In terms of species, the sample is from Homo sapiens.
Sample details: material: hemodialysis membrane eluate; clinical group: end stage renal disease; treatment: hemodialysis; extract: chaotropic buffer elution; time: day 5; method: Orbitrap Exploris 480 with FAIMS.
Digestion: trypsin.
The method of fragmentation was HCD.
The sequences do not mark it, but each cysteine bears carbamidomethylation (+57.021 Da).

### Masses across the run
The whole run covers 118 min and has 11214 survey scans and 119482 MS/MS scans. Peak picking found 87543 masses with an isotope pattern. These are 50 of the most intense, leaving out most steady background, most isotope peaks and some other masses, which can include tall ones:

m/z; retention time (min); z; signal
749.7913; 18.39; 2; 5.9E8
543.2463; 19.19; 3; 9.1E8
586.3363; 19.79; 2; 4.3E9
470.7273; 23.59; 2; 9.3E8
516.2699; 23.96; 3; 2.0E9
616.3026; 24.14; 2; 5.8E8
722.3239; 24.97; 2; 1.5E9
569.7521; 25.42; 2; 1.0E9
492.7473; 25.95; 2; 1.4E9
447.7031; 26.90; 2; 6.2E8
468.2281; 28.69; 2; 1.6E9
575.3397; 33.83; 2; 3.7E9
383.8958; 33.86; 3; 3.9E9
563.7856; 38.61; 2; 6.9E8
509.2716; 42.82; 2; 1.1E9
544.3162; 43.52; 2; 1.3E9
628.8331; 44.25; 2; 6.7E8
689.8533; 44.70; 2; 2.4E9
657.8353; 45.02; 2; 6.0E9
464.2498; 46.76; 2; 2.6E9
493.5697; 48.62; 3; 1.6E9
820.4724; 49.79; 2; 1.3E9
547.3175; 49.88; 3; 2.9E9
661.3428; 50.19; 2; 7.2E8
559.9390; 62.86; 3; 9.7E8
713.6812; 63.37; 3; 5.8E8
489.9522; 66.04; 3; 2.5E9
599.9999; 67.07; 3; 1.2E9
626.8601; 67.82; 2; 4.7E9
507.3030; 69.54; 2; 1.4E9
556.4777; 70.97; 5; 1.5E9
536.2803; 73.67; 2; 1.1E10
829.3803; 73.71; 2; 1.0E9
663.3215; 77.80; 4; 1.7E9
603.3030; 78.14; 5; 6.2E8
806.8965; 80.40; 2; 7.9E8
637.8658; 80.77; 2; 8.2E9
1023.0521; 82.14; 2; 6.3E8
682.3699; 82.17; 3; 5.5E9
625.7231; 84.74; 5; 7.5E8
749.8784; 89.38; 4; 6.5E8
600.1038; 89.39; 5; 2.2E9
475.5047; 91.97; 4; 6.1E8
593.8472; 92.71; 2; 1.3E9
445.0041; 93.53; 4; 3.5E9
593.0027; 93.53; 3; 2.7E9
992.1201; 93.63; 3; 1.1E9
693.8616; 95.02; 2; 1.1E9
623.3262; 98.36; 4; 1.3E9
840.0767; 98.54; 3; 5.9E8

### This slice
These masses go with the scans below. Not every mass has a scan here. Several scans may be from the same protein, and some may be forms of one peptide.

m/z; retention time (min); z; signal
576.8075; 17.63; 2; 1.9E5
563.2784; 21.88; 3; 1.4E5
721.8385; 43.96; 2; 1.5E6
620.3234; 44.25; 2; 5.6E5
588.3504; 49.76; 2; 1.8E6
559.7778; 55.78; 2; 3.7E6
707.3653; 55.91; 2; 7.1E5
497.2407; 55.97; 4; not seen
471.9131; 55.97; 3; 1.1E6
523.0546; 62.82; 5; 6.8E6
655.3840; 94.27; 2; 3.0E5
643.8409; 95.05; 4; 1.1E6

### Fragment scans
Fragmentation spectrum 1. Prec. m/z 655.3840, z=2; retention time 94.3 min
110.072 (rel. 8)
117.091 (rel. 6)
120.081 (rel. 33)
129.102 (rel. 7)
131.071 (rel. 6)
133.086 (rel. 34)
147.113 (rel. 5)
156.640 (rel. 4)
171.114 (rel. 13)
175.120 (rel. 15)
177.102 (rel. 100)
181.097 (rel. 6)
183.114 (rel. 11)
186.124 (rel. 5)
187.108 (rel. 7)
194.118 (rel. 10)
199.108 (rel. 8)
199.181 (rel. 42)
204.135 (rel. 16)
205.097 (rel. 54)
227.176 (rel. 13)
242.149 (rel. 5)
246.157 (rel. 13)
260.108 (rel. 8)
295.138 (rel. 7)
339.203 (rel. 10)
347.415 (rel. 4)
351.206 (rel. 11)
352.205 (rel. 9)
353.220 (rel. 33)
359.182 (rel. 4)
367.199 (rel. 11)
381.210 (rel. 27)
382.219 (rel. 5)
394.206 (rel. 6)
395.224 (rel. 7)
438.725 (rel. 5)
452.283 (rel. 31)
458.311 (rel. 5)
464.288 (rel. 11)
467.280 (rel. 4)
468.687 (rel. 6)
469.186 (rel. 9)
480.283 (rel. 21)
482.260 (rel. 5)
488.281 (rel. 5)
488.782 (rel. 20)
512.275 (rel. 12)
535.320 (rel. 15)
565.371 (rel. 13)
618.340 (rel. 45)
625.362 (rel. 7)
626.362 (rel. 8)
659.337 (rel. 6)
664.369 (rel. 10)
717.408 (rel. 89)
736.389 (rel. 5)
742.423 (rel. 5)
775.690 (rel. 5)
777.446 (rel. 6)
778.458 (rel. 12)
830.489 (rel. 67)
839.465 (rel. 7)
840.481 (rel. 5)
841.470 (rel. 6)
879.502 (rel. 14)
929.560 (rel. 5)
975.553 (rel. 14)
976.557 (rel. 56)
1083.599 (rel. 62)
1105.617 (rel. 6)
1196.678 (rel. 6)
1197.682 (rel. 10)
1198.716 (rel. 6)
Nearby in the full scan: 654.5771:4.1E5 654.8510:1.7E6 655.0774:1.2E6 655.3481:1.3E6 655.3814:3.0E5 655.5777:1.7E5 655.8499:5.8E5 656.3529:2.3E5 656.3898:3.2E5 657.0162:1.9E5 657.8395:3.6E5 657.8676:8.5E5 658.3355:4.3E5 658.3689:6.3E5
Fragment annotation: 175.120 y1 +R | 246.157 y2 +A | 458.311 y4 +VL | 618.340 y5 +C | 717.408 y6 +V | 830.489 y7 +L | 929.560 y8 +V | 1083.599 y10 +GN[Ammonia-loss] | 1196.678 y11 +L | 227.176 b2 +LL | 381.210 b4 +GN[Ammonia-loss] | 480.283 b5 +V | 199.181 a2 | 353.220 a4 | 367.199 LGN[Ammonia-loss]V internal
Putative IDs:
  LLGN[Ammonia-loss]VLVCVLAR | likely, 75%

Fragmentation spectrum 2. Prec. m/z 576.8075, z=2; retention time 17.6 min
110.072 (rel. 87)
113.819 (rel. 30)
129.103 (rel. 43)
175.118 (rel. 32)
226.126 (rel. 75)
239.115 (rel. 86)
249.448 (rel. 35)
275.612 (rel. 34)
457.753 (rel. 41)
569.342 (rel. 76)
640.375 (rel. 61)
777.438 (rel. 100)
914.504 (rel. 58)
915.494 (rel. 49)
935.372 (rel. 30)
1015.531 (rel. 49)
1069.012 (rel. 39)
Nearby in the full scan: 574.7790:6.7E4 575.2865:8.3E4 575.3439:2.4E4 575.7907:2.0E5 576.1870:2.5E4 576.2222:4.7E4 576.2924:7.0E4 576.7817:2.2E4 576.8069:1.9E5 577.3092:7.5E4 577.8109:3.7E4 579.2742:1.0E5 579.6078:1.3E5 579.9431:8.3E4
Fragment annotation: 175.118 y1 +R | 569.342 y5 | 640.375 y6 +A | 777.438 y7 +H | 914.504 y8 +H | 457.753 y8 2+ | 1015.531 y9 +T | 239.115 b2 +HT | 110.072 H immonium
Putative IDs:
  HTHHAPLSPR | near certain, 99%

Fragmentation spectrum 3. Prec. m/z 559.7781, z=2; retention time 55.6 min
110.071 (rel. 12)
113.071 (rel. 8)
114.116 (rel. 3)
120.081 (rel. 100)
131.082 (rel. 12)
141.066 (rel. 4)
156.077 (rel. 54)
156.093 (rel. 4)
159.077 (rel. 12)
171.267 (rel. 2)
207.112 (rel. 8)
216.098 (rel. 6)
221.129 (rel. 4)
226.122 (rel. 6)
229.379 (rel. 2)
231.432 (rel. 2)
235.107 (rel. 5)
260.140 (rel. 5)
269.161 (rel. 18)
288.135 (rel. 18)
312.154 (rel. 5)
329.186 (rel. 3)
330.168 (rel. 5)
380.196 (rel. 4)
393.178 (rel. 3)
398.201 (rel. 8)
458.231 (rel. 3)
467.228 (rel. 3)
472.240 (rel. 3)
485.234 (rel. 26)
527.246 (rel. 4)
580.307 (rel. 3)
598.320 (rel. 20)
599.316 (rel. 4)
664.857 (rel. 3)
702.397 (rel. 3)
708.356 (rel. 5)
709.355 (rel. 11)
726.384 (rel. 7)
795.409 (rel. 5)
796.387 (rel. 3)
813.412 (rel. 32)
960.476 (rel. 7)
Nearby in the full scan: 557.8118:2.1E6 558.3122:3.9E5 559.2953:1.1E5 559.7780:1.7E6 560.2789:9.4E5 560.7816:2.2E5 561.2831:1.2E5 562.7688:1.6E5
Fragment annotation: 156.077 y1 +H | 269.161 y2 +L | 398.201 y3 +E | 485.234 y4 +S | 598.320 y5 +L | 726.384 y6 +Q | 813.412 y7 +S | 960.476 y8 +F | 159.077 b2 +GT | 393.178 b4 +FS | 380.196 y3-H2O | 467.228 y4-H2O | 580.307 y5-H2O | 709.355 y6-NH3 | 796.387 y7-NH3 | 141.066 b2-H2O | 288.135 b3-H2O | 131.082 a2 | 207.112 FS-CO internal | 216.098 SQ internal | 235.107 FS internal | 312.154 LSE-H2O internal | 330.168 LSE internal | 110.071 H immonium | 120.081 F immonium
Putative IDs:
  GTFSQLSELH | near certain, 99%

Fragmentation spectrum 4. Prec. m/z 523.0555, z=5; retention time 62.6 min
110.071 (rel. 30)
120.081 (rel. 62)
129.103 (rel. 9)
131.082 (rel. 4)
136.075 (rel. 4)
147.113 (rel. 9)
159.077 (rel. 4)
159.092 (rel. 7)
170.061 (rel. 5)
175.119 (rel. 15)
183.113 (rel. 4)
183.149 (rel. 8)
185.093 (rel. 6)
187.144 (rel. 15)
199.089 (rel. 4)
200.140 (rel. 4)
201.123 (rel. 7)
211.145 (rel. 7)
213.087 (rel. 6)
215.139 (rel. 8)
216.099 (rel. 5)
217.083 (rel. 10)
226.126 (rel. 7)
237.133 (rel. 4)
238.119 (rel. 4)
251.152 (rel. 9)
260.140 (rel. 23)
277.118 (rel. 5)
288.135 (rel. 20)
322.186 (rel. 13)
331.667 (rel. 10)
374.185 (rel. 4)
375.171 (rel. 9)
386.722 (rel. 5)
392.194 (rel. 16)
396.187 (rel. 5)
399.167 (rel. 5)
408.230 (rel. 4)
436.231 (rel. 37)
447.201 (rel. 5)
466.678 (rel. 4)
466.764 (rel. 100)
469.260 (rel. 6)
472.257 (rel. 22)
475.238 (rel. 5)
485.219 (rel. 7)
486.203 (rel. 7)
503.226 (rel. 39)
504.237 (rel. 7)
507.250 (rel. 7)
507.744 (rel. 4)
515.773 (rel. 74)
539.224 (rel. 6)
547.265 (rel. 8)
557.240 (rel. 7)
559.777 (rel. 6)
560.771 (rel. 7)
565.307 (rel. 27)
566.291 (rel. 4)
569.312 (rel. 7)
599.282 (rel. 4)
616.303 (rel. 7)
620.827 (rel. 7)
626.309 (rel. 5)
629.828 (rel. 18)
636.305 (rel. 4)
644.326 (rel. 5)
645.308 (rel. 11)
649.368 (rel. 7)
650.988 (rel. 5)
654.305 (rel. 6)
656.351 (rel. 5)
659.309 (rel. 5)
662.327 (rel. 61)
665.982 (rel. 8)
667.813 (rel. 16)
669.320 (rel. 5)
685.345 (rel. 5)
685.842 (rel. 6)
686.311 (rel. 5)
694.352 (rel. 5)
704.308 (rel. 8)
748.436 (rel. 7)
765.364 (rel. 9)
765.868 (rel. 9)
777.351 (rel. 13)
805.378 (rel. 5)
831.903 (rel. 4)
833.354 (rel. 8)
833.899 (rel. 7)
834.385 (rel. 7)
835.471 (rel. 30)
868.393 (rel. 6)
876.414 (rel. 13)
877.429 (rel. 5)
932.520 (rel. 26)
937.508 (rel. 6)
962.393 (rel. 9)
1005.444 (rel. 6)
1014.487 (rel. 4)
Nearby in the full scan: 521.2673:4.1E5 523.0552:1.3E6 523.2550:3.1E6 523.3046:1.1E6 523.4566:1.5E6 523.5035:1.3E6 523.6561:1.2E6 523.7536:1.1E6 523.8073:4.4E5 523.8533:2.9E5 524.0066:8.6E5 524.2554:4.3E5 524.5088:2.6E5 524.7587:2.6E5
Fragment annotation: 175.119 y1 +R | 322.186 y2 +F | 436.231 y3 +N | 662.327 y5 +PE | 331.667 y5 2+ | 777.351 y6 +D | 876.414 y7 +V | 507.250 y8 2+ +H | 685.345 y11 2+ +DKL | 765.364 y12 2+ +C | 833.899 y13 2+ +H | 665.982 y16 3+ +SEL | 159.077 b2 +GT | 375.171 b4 +FS[Dehydrated] | 503.226 b5 +Q | 616.303 b6 +L | 547.265 y4-H2O | 644.326 y5-H2O | 645.308 y5-NH3 | 288.135 b3-H2O | 485.219 b5-H2O | 486.203 b5-NH3 | 599.282 b6-NH3 | 686.311 b7-NH3 | 131.082 a2 | 110.071 H immonium | 120.081 F immonium | 685.842 y11 2+ 13C | 765.868 y12 2+ 13C
Putative IDs:
  GTFS[Dehydrated]QLSELHCDKLHVDPENFR | likely, 65%
  GT[Dehydrated]FSQLSELHCDKLHVDPENFR | long shot, 10%
  GTFSQLS[Dehydrated]ELHCDKLHVDPENFR | long shot, 5%
Positional isomers that this scan does not fully resolve.

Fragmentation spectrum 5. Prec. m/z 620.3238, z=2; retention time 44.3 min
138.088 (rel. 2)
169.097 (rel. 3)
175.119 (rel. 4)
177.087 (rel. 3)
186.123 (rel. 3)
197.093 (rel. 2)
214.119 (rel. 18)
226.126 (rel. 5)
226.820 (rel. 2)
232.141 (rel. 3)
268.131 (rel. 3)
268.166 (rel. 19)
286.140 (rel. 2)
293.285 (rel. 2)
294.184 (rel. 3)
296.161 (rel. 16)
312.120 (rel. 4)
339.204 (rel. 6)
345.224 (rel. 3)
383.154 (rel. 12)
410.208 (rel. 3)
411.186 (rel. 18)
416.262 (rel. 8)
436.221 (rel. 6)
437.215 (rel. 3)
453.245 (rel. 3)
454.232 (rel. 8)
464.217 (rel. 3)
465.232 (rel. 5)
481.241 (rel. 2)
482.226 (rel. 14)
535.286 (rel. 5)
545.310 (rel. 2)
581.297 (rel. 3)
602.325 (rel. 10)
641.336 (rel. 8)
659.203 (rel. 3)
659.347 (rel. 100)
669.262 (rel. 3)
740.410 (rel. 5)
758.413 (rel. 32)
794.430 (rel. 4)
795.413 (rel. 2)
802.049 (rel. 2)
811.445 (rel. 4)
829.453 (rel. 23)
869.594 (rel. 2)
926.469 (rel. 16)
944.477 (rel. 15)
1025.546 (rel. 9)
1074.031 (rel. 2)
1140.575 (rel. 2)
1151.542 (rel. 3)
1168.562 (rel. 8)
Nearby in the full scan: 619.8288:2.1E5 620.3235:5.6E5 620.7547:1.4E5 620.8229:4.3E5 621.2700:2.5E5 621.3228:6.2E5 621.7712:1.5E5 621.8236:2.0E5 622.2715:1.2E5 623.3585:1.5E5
Fragment annotation: 175.119 y1 +R | 232.141 y2 +G | 345.224 y3 +L | 416.262 y4 +A | 545.310 y5 +E | 602.325 y6 +G | 659.347 y7 +G | 758.413 y8 +V | 829.453 y9 +A | 944.477 y10 +D | 1140.575 y12 +N[Ammonia-loss]V | 197.093 b2 +VN[Ammonia-loss] | 296.161 b3 +V | 411.186 b4 +D | 482.226 b5 +A | 581.297 b6 +V | 641.336 y7-H2O | 740.410 y8-H2O | 811.445 y9-H2O | 926.469 y10-H2O | 1025.546 y11-H2O | 464.217 b5-H2O | 169.097 a2 | 268.166 a3 | 454.232 a5 | 214.119 VGG internal | 286.140 VDA internal | 312.120 N[Ammonia-loss]VD internal | 383.154 N[Ammonia-loss]VDA internal
Putative IDs:
  VN[Ammonia-loss]VDAVGGEALGR | toss-up, 45%

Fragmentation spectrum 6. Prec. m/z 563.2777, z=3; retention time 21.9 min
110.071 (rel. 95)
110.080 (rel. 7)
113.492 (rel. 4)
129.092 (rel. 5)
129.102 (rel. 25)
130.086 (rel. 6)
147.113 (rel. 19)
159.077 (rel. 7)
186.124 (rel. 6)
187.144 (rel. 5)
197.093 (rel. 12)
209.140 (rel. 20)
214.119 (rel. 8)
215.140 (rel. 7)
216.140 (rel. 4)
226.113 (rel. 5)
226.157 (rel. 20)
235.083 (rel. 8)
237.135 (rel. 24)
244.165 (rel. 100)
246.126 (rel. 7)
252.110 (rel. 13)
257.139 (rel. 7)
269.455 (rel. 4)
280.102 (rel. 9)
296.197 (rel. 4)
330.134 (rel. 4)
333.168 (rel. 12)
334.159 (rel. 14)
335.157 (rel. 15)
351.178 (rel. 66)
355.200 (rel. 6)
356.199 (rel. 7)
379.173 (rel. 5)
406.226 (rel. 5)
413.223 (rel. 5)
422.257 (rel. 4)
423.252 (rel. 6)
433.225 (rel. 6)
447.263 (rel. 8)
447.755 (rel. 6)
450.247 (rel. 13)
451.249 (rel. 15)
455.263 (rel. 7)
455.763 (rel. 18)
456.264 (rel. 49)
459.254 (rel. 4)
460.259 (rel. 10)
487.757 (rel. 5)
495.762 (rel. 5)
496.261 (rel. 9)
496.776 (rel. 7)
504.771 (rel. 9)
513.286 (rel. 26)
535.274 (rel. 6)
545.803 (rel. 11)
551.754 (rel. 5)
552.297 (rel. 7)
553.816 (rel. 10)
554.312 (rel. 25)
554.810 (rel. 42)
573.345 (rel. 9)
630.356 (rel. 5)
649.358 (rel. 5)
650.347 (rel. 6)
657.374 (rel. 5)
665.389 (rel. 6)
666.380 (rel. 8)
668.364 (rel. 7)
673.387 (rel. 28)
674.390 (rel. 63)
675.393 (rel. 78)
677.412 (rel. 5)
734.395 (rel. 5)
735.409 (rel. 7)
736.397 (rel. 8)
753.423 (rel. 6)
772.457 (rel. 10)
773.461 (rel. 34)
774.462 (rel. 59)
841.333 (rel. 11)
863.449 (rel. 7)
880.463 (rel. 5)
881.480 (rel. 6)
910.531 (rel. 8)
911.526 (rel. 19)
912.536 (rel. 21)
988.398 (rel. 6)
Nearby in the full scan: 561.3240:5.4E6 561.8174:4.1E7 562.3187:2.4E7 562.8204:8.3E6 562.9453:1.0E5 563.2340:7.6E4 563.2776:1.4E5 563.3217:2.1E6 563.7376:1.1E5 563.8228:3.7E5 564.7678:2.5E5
Fragment annotation: -
Putative IDs: unidentified

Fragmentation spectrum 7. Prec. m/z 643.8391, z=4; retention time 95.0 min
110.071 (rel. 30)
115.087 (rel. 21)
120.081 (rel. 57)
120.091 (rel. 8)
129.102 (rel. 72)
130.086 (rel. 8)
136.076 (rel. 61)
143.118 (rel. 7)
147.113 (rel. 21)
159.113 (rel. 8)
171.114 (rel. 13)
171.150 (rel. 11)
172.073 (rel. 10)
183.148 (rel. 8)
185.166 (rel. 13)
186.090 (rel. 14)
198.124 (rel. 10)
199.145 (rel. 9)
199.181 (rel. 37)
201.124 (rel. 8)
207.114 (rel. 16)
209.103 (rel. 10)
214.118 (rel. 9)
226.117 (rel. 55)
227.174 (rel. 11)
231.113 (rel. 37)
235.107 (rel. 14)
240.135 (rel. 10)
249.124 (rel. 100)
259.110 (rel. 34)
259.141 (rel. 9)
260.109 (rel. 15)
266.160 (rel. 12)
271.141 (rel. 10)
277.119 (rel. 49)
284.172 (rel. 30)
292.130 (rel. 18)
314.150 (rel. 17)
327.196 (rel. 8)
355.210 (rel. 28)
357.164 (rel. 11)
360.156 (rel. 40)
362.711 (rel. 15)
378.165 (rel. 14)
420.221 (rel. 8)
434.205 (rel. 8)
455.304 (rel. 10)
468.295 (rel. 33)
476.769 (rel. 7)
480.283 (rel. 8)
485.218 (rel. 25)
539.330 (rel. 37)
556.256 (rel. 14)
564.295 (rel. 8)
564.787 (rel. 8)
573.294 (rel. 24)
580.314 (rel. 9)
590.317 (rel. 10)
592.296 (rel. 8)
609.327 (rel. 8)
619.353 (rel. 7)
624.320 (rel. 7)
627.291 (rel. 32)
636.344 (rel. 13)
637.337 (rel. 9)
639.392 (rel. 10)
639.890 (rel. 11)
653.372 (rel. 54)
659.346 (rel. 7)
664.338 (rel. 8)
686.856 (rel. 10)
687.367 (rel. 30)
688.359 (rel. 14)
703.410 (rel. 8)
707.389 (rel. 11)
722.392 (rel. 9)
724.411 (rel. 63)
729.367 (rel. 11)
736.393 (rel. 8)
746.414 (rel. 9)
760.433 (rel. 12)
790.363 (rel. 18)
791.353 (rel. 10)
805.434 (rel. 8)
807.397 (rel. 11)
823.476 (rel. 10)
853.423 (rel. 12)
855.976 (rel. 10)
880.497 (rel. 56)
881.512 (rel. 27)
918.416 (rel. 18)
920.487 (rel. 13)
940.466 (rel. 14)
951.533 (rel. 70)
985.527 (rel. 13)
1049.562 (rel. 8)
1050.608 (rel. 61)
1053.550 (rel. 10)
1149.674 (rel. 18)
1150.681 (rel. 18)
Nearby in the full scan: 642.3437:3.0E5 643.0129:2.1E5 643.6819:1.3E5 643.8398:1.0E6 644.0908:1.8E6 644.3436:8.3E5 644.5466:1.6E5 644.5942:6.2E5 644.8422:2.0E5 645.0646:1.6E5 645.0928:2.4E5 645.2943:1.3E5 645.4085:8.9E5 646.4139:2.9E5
Fragment annotation: 147.113 y1 +K | 284.172 y2 +H | 355.210 y3 +A | 468.295 y4 +L | 539.330 y5 +A | 653.372 y6 +N | 327.196 y6 2+ | 724.411 y7 +A | 362.711 y7 2+ | 823.476 y8 +V | 880.497 y9 +G | 951.533 y10 +A | 1050.608 y11 +V | 1149.674 y12 +V | 639.392 y13 2+ +K | 703.410 y14 2+ +Q | 855.976 y17 2+ +AAY | 985.527 y19 2+ +MQ | 1049.562 y20 2+ +Q | 277.119 b2 +EF | 378.165 b3 +T | 129.102 y1-H2O | 130.086 y1-NH3 | 266.160 y2-H2O | 636.344 y6-NH3 | 707.389 y7-NH3 | 259.110 b2-H2O | 360.156 b3-H2O | 249.124 a2 | 143.118 VA-CO internal | 171.114 VA internal | 171.150 VV-CO internal | 198.124 PQ-CO internal | 199.145 VV internal | 207.114 AY-CO internal | 209.103 AH internal | 226.117 PQ internal | 235.107 AY internal | 260.109 QM internal | 271.141 QAA internal | 292.130 YQ internal | 420.221 YQK internal | 434.205 QAAY internal | 485.218 PQMQ internal | 556.256 PQMQA internal | 627.291 PQMQAA internal | 110.071 H immonium | 120.081 F immonium | 136.076 Y immonium | 639.890 y13 2+ 13C | 1150.681 y12 13C
Putative IDs:
  EFTPQMQAAYQKVVAGVANALAHK | near certain, 99%

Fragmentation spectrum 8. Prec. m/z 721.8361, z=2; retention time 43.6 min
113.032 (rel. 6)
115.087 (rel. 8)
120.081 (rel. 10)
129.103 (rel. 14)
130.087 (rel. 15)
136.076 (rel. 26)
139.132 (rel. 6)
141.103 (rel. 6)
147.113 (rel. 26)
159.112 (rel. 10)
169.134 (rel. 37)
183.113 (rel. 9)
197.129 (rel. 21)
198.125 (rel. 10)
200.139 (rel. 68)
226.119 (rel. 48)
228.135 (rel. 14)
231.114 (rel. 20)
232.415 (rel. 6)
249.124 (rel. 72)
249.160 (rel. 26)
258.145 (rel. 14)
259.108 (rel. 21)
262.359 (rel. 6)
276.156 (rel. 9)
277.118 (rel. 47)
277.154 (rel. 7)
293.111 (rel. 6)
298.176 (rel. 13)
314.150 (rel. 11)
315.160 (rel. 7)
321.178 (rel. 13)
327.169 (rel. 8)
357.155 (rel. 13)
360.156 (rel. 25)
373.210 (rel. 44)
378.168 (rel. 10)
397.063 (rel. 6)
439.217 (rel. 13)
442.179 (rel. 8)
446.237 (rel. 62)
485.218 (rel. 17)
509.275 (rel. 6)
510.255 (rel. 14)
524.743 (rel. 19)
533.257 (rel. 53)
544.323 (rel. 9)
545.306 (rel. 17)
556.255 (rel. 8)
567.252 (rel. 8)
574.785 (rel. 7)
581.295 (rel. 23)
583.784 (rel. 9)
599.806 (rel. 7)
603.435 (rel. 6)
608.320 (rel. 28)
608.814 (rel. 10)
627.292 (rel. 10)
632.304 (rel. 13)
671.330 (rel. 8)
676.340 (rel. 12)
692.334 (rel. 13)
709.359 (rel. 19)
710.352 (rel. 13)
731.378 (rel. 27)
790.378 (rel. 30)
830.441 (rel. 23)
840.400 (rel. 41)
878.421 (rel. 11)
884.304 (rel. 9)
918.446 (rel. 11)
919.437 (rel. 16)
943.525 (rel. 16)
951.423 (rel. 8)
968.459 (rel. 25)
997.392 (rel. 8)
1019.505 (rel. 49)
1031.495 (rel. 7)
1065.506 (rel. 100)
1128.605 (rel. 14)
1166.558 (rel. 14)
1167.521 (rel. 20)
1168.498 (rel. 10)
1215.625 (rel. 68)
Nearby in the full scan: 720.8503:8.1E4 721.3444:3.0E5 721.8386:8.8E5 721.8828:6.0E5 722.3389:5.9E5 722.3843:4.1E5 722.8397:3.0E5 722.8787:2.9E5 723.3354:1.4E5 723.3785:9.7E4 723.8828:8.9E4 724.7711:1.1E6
Against scan 7, the neutral mass is about 1129.67 Da lighter. Shared peaks include scan 7's b2, b3 and y1.
Fragment annotation: 147.113 y1 +K | 276.156 y2 +Q[Deamidated] | 439.217 y3 +Y | 510.255 y4 +A | 581.295 y5 +A | 709.359 y6 +Q | 840.400 y7 +M | 968.459 y8 +Q | 1065.506 y9 +P | 533.257 y9 2+ | 1166.558 y10 +T | 583.784 y10 2+ | 277.118 b2 +EF | 378.168 b3 +T | 1167.521 b10 | 129.103 y1-H2O | 130.087 y1-NH3 | 258.145 y2-H2O | 692.334 y6-NH3 | 951.423 y8-NH3 | 524.743 y9-NH3 2+ | 574.785 y10-H2O 2+ | 259.108 b2-H2O | 360.156 b3-H2O | 249.124 a2 | 327.169 TPQ internal | 485.218 PQMQ internal | 556.255 PQMQA internal | 627.292 PQMQAA internal | 120.081 F immonium | 136.076 Y immonium
Putative IDs:
  EFTPQMQAAYQ[Deamidated]K | near certain, 99%

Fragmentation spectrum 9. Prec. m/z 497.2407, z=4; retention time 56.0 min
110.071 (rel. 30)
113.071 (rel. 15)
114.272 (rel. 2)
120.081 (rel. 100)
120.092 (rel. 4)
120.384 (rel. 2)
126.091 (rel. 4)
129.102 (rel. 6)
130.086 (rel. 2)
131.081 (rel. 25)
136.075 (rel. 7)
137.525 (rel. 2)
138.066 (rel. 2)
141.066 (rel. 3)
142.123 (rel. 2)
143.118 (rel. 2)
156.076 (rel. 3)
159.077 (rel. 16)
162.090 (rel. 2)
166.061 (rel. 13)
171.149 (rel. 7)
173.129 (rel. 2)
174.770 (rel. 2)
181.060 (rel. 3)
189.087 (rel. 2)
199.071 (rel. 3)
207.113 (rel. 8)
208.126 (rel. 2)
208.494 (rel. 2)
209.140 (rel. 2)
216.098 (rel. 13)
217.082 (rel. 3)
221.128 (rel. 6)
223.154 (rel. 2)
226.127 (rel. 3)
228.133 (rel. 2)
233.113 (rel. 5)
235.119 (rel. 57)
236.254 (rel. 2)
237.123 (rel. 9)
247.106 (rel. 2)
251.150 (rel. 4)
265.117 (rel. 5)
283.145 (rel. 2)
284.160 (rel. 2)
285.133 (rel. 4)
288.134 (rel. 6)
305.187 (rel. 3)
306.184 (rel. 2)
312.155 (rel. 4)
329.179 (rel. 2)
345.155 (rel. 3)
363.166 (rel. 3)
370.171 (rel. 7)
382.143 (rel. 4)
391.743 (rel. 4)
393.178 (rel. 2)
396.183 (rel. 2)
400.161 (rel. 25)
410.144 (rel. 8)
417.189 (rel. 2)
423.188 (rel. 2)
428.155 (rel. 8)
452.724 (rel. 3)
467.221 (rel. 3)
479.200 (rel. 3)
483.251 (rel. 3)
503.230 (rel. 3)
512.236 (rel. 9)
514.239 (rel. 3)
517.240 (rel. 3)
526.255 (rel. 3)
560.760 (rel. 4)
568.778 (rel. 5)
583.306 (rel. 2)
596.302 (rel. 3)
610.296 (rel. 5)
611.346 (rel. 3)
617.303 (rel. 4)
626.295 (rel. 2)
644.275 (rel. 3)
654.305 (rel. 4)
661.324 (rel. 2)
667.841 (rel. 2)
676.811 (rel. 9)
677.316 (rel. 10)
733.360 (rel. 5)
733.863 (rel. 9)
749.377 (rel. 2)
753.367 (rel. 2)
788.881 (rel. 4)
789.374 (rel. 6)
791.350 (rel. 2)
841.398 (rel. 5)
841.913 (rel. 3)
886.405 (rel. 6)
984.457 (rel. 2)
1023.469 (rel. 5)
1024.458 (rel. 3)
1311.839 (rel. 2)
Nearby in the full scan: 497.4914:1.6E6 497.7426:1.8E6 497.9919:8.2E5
Against scan 3, the neutral mass is about 867.39 Da heavier. Shared peaks include scan 3's b2 and b4. Moved by the same mass: that scan's y1 to 1023.469 (y8 here).
Fragment annotation: 233.113 y2 +VD | 370.171 y3 +H | 483.251 y4 +L | 611.346 y5 +K | 306.184 y5 2+ | 886.405 y7 +CD | 1023.469 y8 +H | 512.236 y8 2+ | 568.778 y9 2+ +L | 676.811 y11 2+ +SE | 733.360 y12 2+ +L | 159.077 b2 +GT | 393.178 b4 +FS | 788.881 y13-NH3 2+ | 141.066 b2-H2O | 288.134 b3-H2O | 503.230 b5-H2O | 617.303 b6-NH3 | 131.081 a2 | 329.179 SQL internal | 345.155 FSQ-H2O internal | 363.166 FSQ internal | 467.221 SELH internal | 517.240 CDKL internal | 110.071 H immonium | 120.081 F immonium | 677.316 y11 2+ 13C
Putative IDs:
  GTFSQLSELHCDKLHVD | near certain, 99%

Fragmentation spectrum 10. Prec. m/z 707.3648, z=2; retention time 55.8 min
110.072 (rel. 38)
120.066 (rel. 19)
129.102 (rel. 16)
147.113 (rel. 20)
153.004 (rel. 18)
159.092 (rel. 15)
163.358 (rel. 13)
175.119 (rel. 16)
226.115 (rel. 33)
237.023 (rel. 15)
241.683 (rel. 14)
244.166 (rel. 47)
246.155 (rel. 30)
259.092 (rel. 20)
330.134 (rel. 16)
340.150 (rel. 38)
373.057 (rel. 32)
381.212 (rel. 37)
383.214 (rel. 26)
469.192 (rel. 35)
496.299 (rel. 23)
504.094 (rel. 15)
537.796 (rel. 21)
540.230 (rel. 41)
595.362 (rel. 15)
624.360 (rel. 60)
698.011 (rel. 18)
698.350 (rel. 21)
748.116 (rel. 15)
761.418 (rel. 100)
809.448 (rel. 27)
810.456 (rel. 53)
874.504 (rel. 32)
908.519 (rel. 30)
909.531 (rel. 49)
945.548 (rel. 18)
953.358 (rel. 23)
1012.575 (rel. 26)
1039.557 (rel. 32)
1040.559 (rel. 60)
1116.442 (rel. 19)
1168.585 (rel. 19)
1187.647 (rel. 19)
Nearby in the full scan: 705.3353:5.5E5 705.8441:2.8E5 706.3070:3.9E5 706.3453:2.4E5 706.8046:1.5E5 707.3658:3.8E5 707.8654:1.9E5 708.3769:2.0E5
Fragment annotation: 175.119 y1 +R | 246.155 y2 +A | 383.214 y3 +H | 496.299 y4 +L | 624.360 y5 +Q | 761.418 y6 +H | 381.212 y6 2+ | 874.504 y7 +L | 945.548 y8 +A | 537.796 y9 2+ +E | 340.150 b3 +[Gln->pyro-Glu]-QVE | 469.192 b4 +E | 540.230 b5 +A | 1168.585 b10 | 698.350 p-H2O 2+ | 259.092 EE internal | 110.072 H immonium
Putative IDs:
  [Gln->pyro-Glu]-QVEEALHQLHAR | near certain, 99%

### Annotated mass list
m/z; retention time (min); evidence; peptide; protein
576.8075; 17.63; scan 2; HTHHAPLSPR; F5
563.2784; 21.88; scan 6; unknown; -
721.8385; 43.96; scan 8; EFTPQMQAAYQ[Deamidated]K; HBD (or a close relative)
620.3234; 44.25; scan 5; VN[Ammonia-loss]VDAVGGEALGR (only a guess); HBD (or a close relative), if the peptide is right
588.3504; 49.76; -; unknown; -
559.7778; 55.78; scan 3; GTFSQLSELH; HBD (or a close relative)
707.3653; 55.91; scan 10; [Gln->pyro-Glu]-QVEEALHQLHAR; PSMD9
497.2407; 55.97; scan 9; GTFSQLSELHCDKLHVD; HBD (or a close relative)
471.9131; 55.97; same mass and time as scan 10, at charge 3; [Gln->pyro-Glu]-QVEEALHQLHAR; PSMD9
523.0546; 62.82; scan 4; GTFS[Dehydrated]QLSELHCDKLHVDPENFR (uncertain); HBD (or a close relative), if the peptide is right
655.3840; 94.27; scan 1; LLGN[Ammonia-loss]VLVCVLAR (uncertain); HBD (or a close relative), if the peptide is right
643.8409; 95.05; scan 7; EFTPQMQAAYQKVVAGVANALAHK; HBD (or a close relative)

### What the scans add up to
- Scans 3, 7, 8 and 9: 4 peptides of Hemoglobin subunit delta (HBD, P02042). These scans cover residues 84-100 and 122-145 of its 147 residues. Scans 1, 4 and 5 may belong here too.